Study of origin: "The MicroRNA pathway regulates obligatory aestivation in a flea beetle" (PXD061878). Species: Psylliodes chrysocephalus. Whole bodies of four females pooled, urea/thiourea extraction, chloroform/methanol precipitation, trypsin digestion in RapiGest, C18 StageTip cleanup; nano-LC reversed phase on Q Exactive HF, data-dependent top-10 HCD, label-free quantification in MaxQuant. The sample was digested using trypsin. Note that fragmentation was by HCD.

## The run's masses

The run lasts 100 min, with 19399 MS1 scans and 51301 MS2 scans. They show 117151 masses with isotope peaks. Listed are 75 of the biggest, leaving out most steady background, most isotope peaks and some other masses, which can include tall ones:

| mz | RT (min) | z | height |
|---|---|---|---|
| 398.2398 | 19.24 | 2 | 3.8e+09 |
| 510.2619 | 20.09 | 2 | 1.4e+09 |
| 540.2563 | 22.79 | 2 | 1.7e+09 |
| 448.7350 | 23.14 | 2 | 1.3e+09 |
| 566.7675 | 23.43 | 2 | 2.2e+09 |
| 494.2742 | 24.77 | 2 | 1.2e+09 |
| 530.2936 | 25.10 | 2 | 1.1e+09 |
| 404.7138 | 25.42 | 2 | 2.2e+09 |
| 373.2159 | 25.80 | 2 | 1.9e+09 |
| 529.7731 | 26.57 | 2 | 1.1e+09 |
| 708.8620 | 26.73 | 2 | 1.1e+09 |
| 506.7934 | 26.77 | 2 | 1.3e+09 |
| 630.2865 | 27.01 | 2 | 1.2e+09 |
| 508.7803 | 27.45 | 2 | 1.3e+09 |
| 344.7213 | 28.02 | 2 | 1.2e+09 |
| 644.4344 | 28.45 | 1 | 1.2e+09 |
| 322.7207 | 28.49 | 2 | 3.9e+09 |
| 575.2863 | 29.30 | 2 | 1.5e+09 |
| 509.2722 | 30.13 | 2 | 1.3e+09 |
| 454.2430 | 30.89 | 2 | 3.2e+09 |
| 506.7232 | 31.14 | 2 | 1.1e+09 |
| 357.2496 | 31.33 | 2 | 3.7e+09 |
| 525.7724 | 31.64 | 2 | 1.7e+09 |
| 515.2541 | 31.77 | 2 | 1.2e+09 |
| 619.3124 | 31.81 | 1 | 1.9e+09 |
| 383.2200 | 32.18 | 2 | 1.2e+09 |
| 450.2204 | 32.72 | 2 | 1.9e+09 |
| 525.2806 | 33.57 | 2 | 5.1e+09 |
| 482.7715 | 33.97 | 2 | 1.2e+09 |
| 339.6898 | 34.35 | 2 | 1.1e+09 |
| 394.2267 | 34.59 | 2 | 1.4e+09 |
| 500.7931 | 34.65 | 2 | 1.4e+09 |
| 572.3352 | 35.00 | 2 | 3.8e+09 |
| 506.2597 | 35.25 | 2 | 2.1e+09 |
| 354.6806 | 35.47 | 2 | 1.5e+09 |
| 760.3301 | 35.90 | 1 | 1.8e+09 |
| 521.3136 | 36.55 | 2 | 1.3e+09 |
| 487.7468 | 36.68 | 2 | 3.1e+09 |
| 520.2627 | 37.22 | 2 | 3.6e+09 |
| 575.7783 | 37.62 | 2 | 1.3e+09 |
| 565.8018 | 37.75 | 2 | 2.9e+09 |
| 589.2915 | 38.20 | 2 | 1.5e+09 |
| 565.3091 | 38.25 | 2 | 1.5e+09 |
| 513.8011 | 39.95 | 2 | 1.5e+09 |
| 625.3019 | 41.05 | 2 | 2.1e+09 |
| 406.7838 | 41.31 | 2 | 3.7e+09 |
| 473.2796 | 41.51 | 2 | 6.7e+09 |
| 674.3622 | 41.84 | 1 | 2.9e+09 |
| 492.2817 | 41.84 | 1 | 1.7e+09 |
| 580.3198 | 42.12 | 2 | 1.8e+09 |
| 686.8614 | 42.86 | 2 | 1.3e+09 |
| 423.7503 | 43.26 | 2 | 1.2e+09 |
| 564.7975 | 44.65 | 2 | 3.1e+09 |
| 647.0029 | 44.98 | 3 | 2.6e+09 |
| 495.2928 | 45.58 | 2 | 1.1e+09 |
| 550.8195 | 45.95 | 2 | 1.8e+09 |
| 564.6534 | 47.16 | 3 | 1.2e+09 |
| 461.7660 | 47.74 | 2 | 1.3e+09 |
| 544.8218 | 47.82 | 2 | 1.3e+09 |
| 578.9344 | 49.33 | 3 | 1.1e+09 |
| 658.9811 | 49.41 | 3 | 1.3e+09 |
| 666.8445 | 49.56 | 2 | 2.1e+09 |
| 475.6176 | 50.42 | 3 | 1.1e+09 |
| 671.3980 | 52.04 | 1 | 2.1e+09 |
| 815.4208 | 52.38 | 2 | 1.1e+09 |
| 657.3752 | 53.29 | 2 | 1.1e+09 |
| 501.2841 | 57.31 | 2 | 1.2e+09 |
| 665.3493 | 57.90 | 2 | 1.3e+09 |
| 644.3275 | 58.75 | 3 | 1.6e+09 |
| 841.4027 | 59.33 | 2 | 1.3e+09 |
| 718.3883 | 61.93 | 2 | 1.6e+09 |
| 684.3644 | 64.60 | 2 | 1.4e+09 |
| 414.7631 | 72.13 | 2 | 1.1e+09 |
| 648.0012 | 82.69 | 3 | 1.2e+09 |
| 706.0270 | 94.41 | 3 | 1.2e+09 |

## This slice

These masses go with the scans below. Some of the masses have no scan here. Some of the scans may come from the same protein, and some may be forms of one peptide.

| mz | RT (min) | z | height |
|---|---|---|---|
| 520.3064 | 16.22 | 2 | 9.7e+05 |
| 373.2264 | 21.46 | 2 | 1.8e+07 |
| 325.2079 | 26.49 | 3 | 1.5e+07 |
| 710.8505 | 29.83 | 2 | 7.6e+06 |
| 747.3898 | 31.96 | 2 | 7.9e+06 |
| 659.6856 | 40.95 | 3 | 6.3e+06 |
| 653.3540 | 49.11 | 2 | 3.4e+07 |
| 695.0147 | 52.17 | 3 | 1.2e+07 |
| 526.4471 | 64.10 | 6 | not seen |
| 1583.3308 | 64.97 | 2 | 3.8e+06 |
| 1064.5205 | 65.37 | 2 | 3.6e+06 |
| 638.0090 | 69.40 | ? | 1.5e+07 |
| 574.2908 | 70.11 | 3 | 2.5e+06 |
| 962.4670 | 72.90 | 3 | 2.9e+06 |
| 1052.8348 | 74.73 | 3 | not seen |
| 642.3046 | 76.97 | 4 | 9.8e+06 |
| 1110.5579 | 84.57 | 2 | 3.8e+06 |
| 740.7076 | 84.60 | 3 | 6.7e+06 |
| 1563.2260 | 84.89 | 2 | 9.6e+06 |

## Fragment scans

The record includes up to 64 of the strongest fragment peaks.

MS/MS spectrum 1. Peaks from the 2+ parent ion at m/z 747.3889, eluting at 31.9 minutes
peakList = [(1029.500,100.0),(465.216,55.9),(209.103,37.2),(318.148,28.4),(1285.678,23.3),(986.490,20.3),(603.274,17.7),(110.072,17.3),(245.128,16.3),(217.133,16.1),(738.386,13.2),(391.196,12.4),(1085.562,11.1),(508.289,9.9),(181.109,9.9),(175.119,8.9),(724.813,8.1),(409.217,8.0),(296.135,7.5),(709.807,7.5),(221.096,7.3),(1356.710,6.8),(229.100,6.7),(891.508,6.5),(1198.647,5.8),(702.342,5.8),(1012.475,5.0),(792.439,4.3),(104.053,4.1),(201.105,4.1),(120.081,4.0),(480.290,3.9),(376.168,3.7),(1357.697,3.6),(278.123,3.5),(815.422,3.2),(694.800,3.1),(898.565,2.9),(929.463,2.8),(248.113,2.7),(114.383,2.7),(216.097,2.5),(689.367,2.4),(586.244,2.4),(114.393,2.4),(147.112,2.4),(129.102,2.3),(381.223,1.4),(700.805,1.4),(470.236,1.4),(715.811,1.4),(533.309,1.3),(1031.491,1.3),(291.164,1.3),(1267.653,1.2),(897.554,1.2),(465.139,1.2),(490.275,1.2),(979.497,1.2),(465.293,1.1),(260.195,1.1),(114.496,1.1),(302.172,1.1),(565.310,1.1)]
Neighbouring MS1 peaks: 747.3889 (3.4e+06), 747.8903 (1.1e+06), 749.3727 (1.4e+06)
Ion assignments: immonium H 110.072, y(1) 175.119, a(2) 181.109, b(2) 209.103, b(3)-H2O 278.123, b(3) 296.135, a(4) 381.223, y(3) 391.196, b(4) 409.217, a(5) 480.290, b(5)-H2O 490.275, b(5) 508.289, b(6) 565.310, y(5)-NH3 586.244, y(5) 603.274, y(6) 702.342, p-H2O 2+ 738.386, b(8) 792.439, y(7) 815.422, b(9) 891.508, y(8) 929.463, y(9) 986.490, y(10) 1085.562, y(11) 1198.647, y(12)-H2O 1267.653, y(12) 1285.678, y(13) 1356.710
Proposed peptide: HASLVGNLVPDSER - 99%
Source protein: CRAL-TRIO domain-containing protein (PSYICH_LOCUS7455, A0A9P0GCG0)

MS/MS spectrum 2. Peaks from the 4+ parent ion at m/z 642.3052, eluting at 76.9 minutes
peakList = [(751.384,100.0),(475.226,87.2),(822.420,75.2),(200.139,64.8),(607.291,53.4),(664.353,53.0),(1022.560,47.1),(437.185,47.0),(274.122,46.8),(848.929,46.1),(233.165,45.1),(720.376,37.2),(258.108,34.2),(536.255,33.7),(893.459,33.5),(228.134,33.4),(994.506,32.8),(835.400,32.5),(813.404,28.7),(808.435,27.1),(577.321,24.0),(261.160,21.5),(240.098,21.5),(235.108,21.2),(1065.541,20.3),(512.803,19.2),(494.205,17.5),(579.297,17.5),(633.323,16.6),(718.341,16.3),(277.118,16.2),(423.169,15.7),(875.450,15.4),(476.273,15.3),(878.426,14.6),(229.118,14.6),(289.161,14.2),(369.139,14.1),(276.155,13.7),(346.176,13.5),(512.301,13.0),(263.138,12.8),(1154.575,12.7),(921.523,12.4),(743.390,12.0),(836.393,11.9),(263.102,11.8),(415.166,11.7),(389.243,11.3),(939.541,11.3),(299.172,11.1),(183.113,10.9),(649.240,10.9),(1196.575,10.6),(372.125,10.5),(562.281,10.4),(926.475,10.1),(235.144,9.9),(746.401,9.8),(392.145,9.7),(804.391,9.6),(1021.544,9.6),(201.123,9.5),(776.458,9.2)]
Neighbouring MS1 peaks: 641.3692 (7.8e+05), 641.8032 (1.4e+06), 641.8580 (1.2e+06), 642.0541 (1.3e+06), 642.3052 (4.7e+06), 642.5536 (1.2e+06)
Ion assignments: internal SL-H2O 183.113, internal SL 201.123, internal LD 229.118, internal DF-CO 235.108, internal YV-CO 235.144, internal EQ-H2O 240.098, internal EQ 258.108, internal DF 263.102, internal YV 263.138, b(2) 274.122, y(2) 276.155, internal FE 277.118, y(5) 2+ 289.161, y(3) 389.243, internal DFE 392.145, internal C[Carbamidomethyl]YV 423.169, b(3) 437.185, y(4) 476.273, internal C[Carbamidomethyl]YVA 494.205, b(4) 536.255, y(5) 577.321, a(5) 579.297, b(5) 607.291, y(6) 664.353, y(14)-H2O 2+ 718.341, b(6) 720.376, y(7) 751.384, y(8) 822.420, b(7) 835.400, y(9)-H2O 875.450, y(9) 893.459, y(10) 994.506, y(11) 1065.541, y(12) 1196.575
Proposed peptide: LC[Carbamidomethyl]YVALDFEQEMATAASSTSLEK isolated at M+2 - 99%
Source protein: a variant or close relative of Actin (PSYICH_LOCUS1990, A0A9P0G364)

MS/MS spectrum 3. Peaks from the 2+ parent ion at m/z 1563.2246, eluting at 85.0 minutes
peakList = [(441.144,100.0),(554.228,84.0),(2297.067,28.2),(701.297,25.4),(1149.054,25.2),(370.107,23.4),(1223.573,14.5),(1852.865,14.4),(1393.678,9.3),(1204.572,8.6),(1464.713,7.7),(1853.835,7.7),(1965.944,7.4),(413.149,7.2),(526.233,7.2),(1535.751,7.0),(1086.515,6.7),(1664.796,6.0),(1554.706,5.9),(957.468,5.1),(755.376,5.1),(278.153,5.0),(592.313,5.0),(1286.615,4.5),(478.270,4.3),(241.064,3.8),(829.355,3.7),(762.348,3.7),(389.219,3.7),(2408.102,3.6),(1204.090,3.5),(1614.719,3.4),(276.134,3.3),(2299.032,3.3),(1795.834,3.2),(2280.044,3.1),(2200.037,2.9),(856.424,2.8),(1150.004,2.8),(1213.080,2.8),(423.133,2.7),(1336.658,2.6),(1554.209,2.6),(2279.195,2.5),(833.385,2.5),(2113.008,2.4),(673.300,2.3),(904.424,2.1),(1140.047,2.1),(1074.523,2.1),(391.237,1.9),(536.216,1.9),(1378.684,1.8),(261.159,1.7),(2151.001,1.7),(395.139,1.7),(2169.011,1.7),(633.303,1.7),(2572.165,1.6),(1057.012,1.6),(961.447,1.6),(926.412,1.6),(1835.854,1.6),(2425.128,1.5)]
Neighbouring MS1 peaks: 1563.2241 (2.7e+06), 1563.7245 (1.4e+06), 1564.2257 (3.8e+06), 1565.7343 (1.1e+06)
Ion assignments: b(2) 241.064, internal LF 261.159, internal FQ 276.134, y(2) 278.153, b(3) 370.107, internal LFQ 389.219, y(3) 391.237, a(4) 413.149, b(4)-H2O 423.133, b(4) 441.144, y(4) 478.270, a(5) 526.233, b(5)-H2O 536.216, b(5) 554.228, y(5) 592.313, internal PSFLGM 633.303, a(6) 673.300, b(6) 701.297, y(6) 755.376, b(7) 829.355, y(7) 856.424, b(8) 926.412, y(8) 957.468, y(19) 2+ 1057.012, y(9) 1086.515, y(21)-H2O 2+ 1140.047, y(21) 2+ 1149.054, y(22)-NH3 2+ 1204.572, y(22) 2+ 1213.080, y(10) 1223.573, y(23) 2+ 1286.615, y(11) 1336.658, y(25) 2+ 1378.684, y(12) 1393.678, y(13) 1464.713, y(14) 1535.751, p-H2O 2+ 1554.209, p-NH3 2+ 1554.706, y(15) 1664.796, y(16) 1795.834, y(17) 1852.865, y(18) 1965.944, y(19) 2113.008, y(20) 2200.037
Proposed peptide: C[Pyro-carbamidomethyl]PEALFQPSFLGMEAAGIHETTYNSIMK - 75%
Source protein: a variant or close relative of Actin (PSYICH_LOCUS1990, A0A9P0G364), if the peptide is right

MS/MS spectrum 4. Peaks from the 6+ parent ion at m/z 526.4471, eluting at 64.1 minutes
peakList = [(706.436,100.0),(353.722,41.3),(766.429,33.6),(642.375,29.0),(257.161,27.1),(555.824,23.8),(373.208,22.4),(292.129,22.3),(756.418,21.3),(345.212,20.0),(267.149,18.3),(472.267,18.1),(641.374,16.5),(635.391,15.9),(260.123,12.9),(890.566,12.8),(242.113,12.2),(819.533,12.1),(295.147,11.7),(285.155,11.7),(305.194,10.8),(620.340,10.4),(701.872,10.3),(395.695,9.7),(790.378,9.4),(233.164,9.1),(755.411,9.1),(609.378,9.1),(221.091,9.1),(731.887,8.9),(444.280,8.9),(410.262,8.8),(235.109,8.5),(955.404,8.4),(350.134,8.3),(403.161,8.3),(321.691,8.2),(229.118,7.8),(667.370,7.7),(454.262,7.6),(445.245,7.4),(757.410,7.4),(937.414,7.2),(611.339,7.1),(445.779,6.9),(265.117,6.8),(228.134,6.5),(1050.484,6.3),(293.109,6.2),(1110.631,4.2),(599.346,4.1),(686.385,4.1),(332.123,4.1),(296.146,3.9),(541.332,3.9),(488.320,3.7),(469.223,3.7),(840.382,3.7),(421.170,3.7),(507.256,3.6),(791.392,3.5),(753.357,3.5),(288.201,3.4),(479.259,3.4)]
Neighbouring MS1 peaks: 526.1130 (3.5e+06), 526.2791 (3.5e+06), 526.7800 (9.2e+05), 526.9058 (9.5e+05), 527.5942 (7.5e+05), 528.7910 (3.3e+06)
Ion assignments: internal GY 221.091, internal LD 229.118, internal YA 235.109, b(3)-H2O 242.113, b(3) 260.123, y(2) 288.201, internal GYA 292.129, y(5) 2+ 305.194, internal YEG-H2O 332.123, y(6)-NH3 2+ 345.212, internal YEG 350.134, y(6) 2+ 353.722, b(4) 373.208, y(7) 2+ 410.262, internal EGYA 421.170, a(5) 444.280, internal YALP 445.245, y(8) 2+ 445.779, b(5)-H2O 454.262, b(5) 472.267, y(10) 2+ 555.824, y(5) 609.378, y(11)-H2O 2+ 611.339, y(11) 2+ 620.340, y(12) 2+ 701.872, y(6) 706.436, y(7) 819.533, y(8) 890.566, y(10) 1110.631
Proposed peptide: TTGIVLDSGDGVSHTVPIYEGYALPHAILR isolated at M+2 - 90%
Source protein: a variant or close relative of Actin (PSYICH_LOCUS1990, A0A9P0G364)

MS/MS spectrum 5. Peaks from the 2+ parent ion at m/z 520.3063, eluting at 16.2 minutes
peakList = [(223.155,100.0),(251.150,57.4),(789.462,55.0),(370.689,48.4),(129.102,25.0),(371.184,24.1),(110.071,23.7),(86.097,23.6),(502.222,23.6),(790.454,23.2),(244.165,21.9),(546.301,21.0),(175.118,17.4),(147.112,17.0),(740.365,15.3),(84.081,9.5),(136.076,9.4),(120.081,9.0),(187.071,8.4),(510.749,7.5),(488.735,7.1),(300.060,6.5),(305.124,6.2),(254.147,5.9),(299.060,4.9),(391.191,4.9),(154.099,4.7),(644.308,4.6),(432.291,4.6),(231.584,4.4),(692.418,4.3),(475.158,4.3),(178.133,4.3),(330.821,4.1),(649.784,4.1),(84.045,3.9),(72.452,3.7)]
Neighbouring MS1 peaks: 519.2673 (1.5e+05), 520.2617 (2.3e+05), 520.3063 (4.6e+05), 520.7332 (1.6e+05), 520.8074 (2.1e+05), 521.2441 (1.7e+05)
Ion assignments: immonium K-NH3 84.081, immonium L/I 86.097, immonium H 110.071, y(1)-H2O 129.102, y(1) 147.112, a(2) 223.155, y(2) 244.165, b(2) 251.150, b(5) 546.301, y(6) 692.418, y(7) 789.462
Proposed peptide: HIPPTHLPK - 95%
Source protein: CRAL-TRIO domain-containing protein (PSYICH_LOCUS7455, A0A9P0GCG0)

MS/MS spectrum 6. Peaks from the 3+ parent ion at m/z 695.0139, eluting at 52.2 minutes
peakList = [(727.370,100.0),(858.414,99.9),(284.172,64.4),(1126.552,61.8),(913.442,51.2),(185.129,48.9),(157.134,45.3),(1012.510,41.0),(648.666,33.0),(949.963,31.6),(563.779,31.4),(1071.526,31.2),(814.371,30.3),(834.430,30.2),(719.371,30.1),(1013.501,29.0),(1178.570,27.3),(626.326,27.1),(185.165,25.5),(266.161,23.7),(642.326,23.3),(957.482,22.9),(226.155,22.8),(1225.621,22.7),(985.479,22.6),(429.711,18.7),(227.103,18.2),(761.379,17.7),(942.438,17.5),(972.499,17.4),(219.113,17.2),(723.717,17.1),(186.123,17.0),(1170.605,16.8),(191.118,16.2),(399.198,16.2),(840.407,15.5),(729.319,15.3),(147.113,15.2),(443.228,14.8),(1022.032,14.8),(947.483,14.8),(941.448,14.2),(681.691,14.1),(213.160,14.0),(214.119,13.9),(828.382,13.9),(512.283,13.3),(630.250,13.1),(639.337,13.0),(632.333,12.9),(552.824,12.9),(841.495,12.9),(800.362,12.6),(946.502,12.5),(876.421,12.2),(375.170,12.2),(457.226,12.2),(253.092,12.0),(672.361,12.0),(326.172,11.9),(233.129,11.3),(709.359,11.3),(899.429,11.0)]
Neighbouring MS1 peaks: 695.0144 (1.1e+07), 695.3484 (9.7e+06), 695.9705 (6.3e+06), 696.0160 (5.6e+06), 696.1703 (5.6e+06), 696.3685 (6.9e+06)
Ion assignments: y(1) 147.113, a(2) 157.134, b(2) 185.129, internal VN-CO 186.123, internal AF-CO 191.118, internal VN 214.119, internal AF 219.113, internal HD 253.092, y(2)-H2O 266.161, y(2) 284.172, y(3) 399.198, y(7) 2+ 429.711, b(8) 2+ 457.226, y(4) 512.283, b(10) 2+ 563.779, y(5) 626.326, y(6)-H2O 709.359, y(6) 727.370, y(13) 2+ 761.379, b(7) 814.371, y(7)-H2O 840.407, y(7) 858.414, y(15) 2+ 876.421, b(8) 913.442, y(16)-NH3 2+ 941.448, y(16) 2+ 949.963, y(8) 957.482, y(17) 2+ 985.479, b(9) 1012.510, y(9) 1071.526, b(10) 1126.552, y(10) 1170.605, b(11) 1225.621
Proposed peptide: IAFTEHDVVNVMTNLDHK - 99%
Source protein: CRAL-TRIO domain-containing protein (PSYICH_LOCUS7455, A0A9P0GCG0)

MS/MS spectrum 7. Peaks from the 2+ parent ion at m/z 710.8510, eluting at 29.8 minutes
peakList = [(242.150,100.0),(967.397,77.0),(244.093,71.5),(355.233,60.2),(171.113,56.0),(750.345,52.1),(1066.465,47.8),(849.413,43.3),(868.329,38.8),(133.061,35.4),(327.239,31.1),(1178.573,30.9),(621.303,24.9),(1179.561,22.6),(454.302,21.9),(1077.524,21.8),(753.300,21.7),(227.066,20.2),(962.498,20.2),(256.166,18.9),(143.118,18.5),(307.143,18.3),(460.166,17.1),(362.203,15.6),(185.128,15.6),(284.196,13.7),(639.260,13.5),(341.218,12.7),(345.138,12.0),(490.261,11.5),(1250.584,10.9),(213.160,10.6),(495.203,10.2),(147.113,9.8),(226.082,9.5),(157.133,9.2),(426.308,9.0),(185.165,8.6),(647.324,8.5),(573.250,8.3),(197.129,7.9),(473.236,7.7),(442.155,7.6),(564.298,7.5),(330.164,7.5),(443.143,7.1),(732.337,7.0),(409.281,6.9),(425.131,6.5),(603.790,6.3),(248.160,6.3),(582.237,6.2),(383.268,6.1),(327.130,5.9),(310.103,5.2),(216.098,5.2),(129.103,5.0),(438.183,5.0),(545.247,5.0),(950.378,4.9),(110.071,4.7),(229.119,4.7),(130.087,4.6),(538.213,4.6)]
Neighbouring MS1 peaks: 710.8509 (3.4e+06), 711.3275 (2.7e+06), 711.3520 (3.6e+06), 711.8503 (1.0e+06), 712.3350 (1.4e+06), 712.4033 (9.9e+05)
Ion assignments: y(1)-H2O 129.103, y(1)-NH3 130.087, a(2) 143.118, y(1) 147.113, internal AL-CO 157.133, b(2) 171.113, internal AL 185.128, internal LV-CO 185.165, internal LV 213.160, b(3) 242.150, internal AAL 256.166, internal ALV 284.196, y(2) 307.143, a(4) 327.239, b(4) 355.233, a(5) 426.308, y(3) 438.183, b(5) 454.302, y(4) 495.203, y(5) 582.237, y(6) 639.260, y(7) 753.300, y(8) 868.329, y(9)-NH3 950.378, y(9) 967.397, y(10) 1066.465, y(12) 1250.584
Proposed peptide: VAALVVDNGSGMC[Carbamidomethyl]K - 99%
Source protein: Actin (PSYICH_LOCUS1990, A0A9P0G364)

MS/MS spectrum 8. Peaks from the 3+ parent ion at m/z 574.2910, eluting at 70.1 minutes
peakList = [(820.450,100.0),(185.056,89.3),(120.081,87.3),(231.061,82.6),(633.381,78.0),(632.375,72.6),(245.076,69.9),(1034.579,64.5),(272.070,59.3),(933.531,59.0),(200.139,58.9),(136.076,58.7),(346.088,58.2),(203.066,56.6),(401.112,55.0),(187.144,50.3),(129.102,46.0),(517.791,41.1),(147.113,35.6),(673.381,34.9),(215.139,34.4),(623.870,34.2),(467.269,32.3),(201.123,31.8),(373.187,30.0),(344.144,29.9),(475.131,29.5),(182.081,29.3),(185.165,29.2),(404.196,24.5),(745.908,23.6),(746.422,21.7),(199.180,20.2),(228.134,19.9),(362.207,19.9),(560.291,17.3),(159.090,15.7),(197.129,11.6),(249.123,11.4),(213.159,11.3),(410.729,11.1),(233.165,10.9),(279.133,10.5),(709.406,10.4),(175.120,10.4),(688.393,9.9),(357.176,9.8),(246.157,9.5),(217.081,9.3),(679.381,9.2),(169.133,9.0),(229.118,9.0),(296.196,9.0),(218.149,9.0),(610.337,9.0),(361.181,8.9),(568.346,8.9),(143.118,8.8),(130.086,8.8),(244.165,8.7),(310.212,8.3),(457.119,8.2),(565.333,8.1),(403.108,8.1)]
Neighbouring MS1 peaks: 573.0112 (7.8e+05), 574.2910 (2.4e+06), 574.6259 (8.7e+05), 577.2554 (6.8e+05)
Ion assignments: immonium F 120.081, y(1)-H2O 129.102, y(1)-NH3 130.086, y(1) 147.113, internal VL-CO 185.165, internal LT-CO 187.144, internal LT-H2O 197.129, internal EV-CO 201.123, a(2) 203.066, internal VL 213.159, internal LT 215.139, internal DE-CO 217.081, internal EV 229.118, b(2) 231.061, internal DE 245.076, internal DEV 344.144, b(3) 346.088, internal TIF 362.207, y(3) 404.196, y(6) 2+ 410.729, b(4)-H2O 457.119, y(7) 2+ 467.269, b(4) 475.131, y(8) 2+ 517.791, y(9)-H2O 2+ 565.333, y(10) 2+ 623.870, y(5) 673.381, y(11)-H2O 2+ 679.381, y(11) 2+ 688.393, y(12) 2+ 745.908, y(6) 820.450, y(7) 933.531, y(8) 1034.579
Proposed peptide: DDDEVLTIFLRPC[Carbamidomethyl]K - 99%
Source protein: CRAL-TRIO domain-containing protein (PSYICH_LOCUS7455, A0A9P0GCG0)

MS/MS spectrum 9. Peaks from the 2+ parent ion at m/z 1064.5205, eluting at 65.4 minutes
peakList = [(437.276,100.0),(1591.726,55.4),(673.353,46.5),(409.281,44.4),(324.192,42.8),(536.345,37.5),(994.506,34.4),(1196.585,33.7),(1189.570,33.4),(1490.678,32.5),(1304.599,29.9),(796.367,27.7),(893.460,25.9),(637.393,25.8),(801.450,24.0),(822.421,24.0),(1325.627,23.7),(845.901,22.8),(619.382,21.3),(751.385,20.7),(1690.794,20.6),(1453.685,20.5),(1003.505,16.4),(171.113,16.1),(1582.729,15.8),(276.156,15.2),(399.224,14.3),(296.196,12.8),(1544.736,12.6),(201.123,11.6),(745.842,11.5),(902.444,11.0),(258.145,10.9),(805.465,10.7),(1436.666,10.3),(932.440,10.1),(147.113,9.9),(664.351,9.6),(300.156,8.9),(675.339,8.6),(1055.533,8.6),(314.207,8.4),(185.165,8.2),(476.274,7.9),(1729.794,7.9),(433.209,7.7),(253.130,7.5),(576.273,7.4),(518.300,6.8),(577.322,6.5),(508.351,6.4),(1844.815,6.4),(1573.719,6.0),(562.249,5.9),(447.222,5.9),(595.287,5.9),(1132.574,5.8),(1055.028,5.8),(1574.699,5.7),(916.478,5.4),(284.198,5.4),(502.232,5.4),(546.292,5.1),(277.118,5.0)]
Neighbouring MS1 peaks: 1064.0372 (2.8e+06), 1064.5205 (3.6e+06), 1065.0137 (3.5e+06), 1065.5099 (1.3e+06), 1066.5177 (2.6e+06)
Ion assignments: y(1) 147.113, b(2) 171.113, y(2)-H2O 258.145, y(2) 276.156, b(3) 284.198, internal ALD 300.156, b(4) 399.224, internal ALDF 447.222, y(4) 476.274, a(5) 518.300, b(5) 546.292, y(5) 577.322, y(6) 664.351, b(6) 675.339, y(7) 751.385, y(8) 822.421, y(9) 893.460, b(8) 932.440, y(10) 994.506, y(12) 1196.585, y(13) 1325.627, y(14)-NH3 1436.666, y(14) 1453.685, y(15) 1582.729, y(16) 1729.794, y(17) 1844.815
Proposed peptide: VALDFEQEMATAASSTSLEK - 90%
Source protein: a variant or close relative of Actin (PSYICH_LOCUS1990, A0A9P0G364)

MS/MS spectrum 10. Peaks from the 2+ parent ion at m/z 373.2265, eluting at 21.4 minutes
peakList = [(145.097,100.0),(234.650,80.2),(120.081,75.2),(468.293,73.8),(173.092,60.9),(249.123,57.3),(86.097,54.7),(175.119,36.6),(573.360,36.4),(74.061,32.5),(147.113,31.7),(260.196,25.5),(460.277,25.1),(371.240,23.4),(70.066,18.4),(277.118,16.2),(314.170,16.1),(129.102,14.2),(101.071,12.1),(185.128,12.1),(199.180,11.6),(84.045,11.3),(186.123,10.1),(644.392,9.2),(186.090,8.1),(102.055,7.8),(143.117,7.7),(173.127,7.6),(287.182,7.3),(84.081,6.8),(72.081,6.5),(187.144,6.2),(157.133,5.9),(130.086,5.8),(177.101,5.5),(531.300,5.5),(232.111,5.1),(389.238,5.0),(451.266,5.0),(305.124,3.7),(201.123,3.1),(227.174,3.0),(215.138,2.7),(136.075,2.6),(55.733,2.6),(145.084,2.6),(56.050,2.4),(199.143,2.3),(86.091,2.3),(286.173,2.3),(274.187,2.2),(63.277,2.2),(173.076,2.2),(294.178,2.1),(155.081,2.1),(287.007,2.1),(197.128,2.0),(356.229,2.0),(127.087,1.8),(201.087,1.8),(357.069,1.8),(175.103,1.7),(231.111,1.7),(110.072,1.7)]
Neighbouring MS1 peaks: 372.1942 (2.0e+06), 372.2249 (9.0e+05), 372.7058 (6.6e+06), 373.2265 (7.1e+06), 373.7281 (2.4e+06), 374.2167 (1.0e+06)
Ion assignments: a(1) 74.061, immonium E-H2O 84.045, immonium K-NH3 84.081, immonium L/I 86.097, immonium E 102.055, y(1)-H2O 129.102, y(1)-NH3 130.086, a(2) 145.097, y(1) 147.113, b(2)-H2O 155.081, b(2) 173.092, y(2) 260.196, b(3) 286.173, y(5) 2+ 287.182, internal LAE 314.170, y(3) 389.238, y(4) 460.277, y(5) 573.360, y(6) 644.392
Proposed peptide: TALAELK - 99%
Source protein: CRAL-TRIO domain-containing protein (PSYICH_LOCUS7455, A0A9P0GCG0)

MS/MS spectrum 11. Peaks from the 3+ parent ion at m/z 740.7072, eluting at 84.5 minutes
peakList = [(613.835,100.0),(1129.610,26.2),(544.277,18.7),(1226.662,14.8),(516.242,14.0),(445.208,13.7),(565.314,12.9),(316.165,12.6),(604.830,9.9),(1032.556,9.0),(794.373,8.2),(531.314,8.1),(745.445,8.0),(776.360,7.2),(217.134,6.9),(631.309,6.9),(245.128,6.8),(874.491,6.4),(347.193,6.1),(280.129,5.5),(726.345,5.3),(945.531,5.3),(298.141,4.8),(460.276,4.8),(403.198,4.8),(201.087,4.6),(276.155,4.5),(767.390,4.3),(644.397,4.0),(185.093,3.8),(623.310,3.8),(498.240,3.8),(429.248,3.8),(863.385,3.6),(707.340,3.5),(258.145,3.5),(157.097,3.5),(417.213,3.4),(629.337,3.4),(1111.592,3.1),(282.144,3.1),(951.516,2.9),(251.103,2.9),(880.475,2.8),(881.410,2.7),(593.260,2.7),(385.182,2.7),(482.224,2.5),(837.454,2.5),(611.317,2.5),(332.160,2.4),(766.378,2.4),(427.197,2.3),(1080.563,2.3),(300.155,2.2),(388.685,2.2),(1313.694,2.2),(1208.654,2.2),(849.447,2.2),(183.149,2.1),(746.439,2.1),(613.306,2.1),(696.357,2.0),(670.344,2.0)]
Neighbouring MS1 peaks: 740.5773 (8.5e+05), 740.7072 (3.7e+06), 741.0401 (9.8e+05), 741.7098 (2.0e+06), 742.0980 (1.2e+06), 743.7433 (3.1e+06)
Ion assignments: internal SP-CO 157.097, internal SP 185.093, b(2) 201.087, internal PF-CO 217.134, internal PF 245.128, internal YS 251.103, y(2)-H2O 258.145, y(2) 276.155, b(3)-H2O 280.129, internal SPP 282.144, b(3) 298.141, internal ALD 300.155, internal PFA 316.165, internal SPF 332.160, y(3) 347.193, internal SPFA 403.198, a(4) 417.213, b(4)-H2O 427.197, internal PFAL 429.248, b(4) 445.208, y(4) 460.276, internal PPSAE 482.224, b(5)-H2O 498.240, b(5) 516.242, y(5) 531.314, internal PFALD 544.277, y(11) 2+ 565.314, y(12)-H2O 2+ 604.830, b(6)-H2O 611.317, y(12) 2+ 613.835, b(6) 629.337, y(6) 644.397, internal PFALDY 707.340, b(7)-H2O 726.345, y(7) 745.445, y(8) 874.491, y(9) 945.531, y(10) 1032.556, y(11)-H2O 1111.592, y(11) 1129.610, y(12)-H2O 1208.654, y(12) 1226.662, y(13) 1313.694
Proposed peptide: [Acetyl]-ASPFALDYSPPSAETLALAEK - 99%
Source protein: CRAL-TRIO domain-containing protein (PSYICH_LOCUS7455, A0A9P0GCG0)

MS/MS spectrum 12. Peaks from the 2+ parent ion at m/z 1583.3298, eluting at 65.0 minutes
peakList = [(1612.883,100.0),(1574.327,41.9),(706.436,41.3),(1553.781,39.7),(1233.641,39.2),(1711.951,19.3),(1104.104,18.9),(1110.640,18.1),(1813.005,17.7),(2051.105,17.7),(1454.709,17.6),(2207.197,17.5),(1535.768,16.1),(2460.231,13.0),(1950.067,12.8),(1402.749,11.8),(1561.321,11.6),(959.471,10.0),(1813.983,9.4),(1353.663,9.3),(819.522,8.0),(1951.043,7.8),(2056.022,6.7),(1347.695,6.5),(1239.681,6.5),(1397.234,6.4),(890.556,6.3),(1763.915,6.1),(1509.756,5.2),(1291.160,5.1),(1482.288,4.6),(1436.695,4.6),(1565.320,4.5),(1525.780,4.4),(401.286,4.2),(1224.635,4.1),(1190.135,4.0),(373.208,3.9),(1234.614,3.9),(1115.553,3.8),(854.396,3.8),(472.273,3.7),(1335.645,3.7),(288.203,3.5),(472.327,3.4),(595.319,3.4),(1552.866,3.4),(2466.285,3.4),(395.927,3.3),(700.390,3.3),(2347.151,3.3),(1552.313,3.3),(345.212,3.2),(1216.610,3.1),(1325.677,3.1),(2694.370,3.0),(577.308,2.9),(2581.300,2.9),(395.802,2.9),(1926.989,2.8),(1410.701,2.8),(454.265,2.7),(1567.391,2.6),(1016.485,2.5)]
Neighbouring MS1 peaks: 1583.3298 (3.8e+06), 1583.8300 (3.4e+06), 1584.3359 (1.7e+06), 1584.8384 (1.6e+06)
Ion assignments: y(2) 288.203, a(4) 345.212, b(4) 373.208, y(3) 401.286, b(5)-H2O 454.265, b(5) 472.273, y(4) 472.327, b(7) 700.390, y(6) 706.436, y(7) 819.522, y(8) 890.556, b(10) 959.471, b(11) 1016.485, y(20) 2+ 1104.104, y(10) 1110.640, b(12) 1115.553, y(22) 2+ 1190.135, b(13) 1216.610, y(23)-H2O 2+ 1224.635, y(23) 2+ 1233.641, y(11) 1239.681, y(24) 2+ 1291.160, a(14) 1325.677, b(14)-H2O 1335.645, b(14) 1353.663, y(26) 2+ 1397.234, y(12) 1402.749, b(15)-H2O 1436.695, b(15) 1454.709, y(28) 2+ 1482.288, a(16) 1525.780, b(16)-H2O 1535.768, b(16) 1553.781, p-H2O 2+ 1574.327, y(14) 1612.883, y(15) 1711.951, b(18) 1763.915, y(16) 1813.005, b(19) 1926.989, y(17) 1950.067, y(18) 2051.105, b(20) 2056.022, y(20) 2207.197, b(23) 2347.151, b(24) 2460.231, y(23) 2466.285, y(24) 2581.300, b(26) 2694.370
Proposed peptide: TTGIVLDSGDGVTHTVPIYEGYALPHAILR - 99%
Source protein: Actin (PSYICH_LOCUS1990, A0A9P0G364)

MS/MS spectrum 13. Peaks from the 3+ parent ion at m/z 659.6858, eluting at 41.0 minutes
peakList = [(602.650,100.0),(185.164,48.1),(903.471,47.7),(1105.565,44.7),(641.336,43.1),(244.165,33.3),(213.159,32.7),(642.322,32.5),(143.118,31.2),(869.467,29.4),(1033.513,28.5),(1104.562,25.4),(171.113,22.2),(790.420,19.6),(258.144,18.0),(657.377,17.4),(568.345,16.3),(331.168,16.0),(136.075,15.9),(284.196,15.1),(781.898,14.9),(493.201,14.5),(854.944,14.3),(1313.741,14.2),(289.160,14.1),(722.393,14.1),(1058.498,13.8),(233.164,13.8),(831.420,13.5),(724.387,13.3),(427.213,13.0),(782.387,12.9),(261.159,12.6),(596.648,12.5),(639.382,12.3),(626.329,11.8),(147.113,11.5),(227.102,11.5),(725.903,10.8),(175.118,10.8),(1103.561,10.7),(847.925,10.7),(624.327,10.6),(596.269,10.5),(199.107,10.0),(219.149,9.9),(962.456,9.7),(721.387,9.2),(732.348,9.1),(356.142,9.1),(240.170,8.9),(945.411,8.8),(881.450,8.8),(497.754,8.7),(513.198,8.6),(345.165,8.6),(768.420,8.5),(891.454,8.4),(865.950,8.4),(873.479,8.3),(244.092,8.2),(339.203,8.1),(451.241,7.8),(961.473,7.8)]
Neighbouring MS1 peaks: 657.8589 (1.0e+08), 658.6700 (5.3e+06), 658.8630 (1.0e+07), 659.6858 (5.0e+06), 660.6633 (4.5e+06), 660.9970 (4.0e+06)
Ion assignments: y(1) 147.113, y(2) 244.165, y(5) 568.345, y(6) 639.382, y(12) 2+ 657.377, y(13) 2+ 725.903, y(8) 891.454, y(12) 1313.741
Proposed peptide: ISPDNHPVLLTEAPLNPK with a sodium ion in place of a proton (+21.982 Da); the site is not settled - 40%
Source protein: a variant or close relative of Actin (PSYICH_LOCUS1990, A0A9P0G364), if the peptide is right

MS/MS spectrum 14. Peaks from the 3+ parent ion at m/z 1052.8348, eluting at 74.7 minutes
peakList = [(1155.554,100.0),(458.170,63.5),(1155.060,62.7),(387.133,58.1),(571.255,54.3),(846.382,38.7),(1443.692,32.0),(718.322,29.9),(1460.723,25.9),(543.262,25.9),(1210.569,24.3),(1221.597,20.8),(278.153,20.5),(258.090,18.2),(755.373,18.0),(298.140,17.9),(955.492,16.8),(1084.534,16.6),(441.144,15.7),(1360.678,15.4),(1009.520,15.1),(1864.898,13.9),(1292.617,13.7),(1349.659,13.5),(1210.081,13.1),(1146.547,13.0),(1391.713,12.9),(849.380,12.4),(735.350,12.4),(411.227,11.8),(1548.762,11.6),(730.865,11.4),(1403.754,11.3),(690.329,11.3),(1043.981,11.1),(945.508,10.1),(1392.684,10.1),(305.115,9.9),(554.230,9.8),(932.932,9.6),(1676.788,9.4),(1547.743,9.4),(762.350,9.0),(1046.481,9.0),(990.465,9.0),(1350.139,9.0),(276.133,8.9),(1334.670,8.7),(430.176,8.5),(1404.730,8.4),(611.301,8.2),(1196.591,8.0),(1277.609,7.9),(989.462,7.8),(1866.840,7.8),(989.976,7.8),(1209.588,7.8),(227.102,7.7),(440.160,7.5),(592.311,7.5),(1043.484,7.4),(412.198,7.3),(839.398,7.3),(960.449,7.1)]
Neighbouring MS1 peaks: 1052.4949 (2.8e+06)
Ion assignments: b(2) 258.090, y(2) 278.153, internal PEA 298.140, b(3) 387.133, a(4) 430.176, b(4)-H2O 440.160, b(4) 458.170, a(5) 543.262, b(5) 571.255, y(5) 592.311, a(6) 690.329, b(6) 718.322, y(13)-H2O 2+ 730.865, y(6) 755.373, y(7)-NH3 839.398, b(7) 846.382, y(13)-H2O 1460.723
Proposed peptide: C[Carbamidomethyl]PEALFQPSFLGMEAAGIHE[Methyl]TTYNSIMK - 25%; else C[Carbamidomethyl]PEALFQPSFLGME[Methyl]AAGIHETTYNSIMK - 15%
Positional isomers that this scan does not fully resolve.
Source protein: a variant or close relative of Actin (PSYICH_LOCUS1990, A0A9P0G364), if the peptide is right

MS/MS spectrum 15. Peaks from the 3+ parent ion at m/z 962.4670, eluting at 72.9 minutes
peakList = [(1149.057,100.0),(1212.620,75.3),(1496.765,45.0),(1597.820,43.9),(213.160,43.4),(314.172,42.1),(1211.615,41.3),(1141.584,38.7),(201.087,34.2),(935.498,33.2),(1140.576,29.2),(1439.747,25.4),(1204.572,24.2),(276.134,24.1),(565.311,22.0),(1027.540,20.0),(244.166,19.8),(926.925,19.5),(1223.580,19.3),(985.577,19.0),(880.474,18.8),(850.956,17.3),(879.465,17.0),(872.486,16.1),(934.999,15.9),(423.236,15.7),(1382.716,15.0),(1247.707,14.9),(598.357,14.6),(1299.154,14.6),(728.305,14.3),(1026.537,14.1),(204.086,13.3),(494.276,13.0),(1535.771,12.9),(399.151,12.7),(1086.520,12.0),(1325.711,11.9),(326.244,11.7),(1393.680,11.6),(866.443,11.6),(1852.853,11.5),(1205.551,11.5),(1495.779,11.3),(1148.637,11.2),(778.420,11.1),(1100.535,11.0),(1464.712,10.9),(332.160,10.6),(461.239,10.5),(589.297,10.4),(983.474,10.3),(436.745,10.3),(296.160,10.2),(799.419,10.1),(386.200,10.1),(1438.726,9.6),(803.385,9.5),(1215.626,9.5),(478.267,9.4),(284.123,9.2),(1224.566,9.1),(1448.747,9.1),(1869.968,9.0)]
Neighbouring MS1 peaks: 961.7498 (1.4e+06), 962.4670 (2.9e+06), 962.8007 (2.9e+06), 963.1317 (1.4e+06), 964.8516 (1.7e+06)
Ion assignments: b(2) 201.087, b(3)-H2O 296.160, b(3) 314.172, internal PSF 332.160, b(4) 461.239, y(4) 478.267, b(5) 589.297, y(17) 2+ 926.925, y(18) 2+ 983.474, y(9) 1086.520, y(20) 2+ 1100.535, y(21) 2+ 1149.057, b(22) 2+ 1204.572, y(10)-H2O 1205.551, y(10) 1223.580, y(12) 1393.680, y(13) 1464.712, y(14) 1535.771, y(17) 1852.853
Proposed peptide: EALFQPSFLGMEAAGIHETTYNSIMK - 99%
Source protein: a variant or close relative of Actin (PSYICH_LOCUS1990, A0A9P0G364)

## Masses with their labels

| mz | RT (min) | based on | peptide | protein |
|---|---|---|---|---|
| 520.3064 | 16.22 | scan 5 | HIPPTHLPK | CRAL-TRIO domain-containing protein (A0A9P0GCG0) |
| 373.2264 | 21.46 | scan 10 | TALAELK | CRAL-TRIO domain-containing protein (A0A9P0GCG0) |
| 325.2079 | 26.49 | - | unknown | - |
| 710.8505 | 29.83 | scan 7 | VAALVVDNGSGMC[Carbamidomethyl]K | Actin (A0A9P0G364) |
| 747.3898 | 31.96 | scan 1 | HASLVGNLVPDSER | CRAL-TRIO domain-containing protein (A0A9P0GCG0) |
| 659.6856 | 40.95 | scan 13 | ISPDNHPVLLTEAPLNPK plus a sodium ion in place of a proton (+21.982 Da), site not determined (only a guess) | a variant or close relative of Actin (A0A9P0G364), if the peptide is right |
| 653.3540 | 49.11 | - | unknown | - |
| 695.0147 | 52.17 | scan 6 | IAFTEHDVVNVMTNLDHK | CRAL-TRIO domain-containing protein (A0A9P0GCG0) |
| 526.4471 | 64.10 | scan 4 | TTGIVLDSGDGVSHTVPIYEGYALPHAILR isolated at M+2 | a variant or close relative of Actin (A0A9P0G364) |
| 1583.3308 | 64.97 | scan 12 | TTGIVLDSGDGVTHTVPIYEGYALPHAILR | Actin (A0A9P0G364) |
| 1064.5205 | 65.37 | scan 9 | VALDFEQEMATAASSTSLEK | a variant or close relative of Actin (A0A9P0G364) |
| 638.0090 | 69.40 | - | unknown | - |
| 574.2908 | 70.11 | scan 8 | DDDEVLTIFLRPC[Carbamidomethyl]K | CRAL-TRIO domain-containing protein (A0A9P0GCG0) |
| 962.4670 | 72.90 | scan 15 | EALFQPSFLGMEAAGIHETTYNSIMK | a variant or close relative of Actin (A0A9P0G364) |
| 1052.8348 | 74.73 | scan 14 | C[Carbamidomethyl]PEALFQPSFLGMEAAGIHE[Methyl]TTYNSIMK (only a guess) | a variant or close relative of Actin (A0A9P0G364), if the peptide is right |
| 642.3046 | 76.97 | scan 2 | LC[Carbamidomethyl]YVALDFEQEMATAASSTSLEK isolated at M+2 | a variant or close relative of Actin (A0A9P0G364) |
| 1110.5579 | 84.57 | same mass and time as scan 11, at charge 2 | [Acetyl]-ASPFALDYSPPSAETLALAEK | CRAL-TRIO domain-containing protein (A0A9P0GCG0) |
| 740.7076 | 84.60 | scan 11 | [Acetyl]-ASPFALDYSPPSAETLALAEK | CRAL-TRIO domain-containing protein (A0A9P0GCG0) |
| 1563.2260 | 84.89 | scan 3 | C[Pyro-carbamidomethyl]PEALFQPSFLGMEAAGIHETTYNSIMK (uncertain) | a variant or close relative of Actin (A0A9P0G364), if the peptide is right |

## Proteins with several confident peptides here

- Scans 1, 5, 6, 8, 10 and 11: 6 peptides of CRAL-TRIO domain-containing protein (PSYICH_LOCUS7455, A0A9P0GCG0). These scans cover residues 2-22, 33-39, 52-65, 85-116 and 242-250 of its 292 residues.
- Scans 2, 4, 7, 9, 12 and 15: 6 peptides of Actin (PSYICH_LOCUS1990, A0A9P0G364) or of its close relatives. Scans 3, 13 and 14 may belong here too.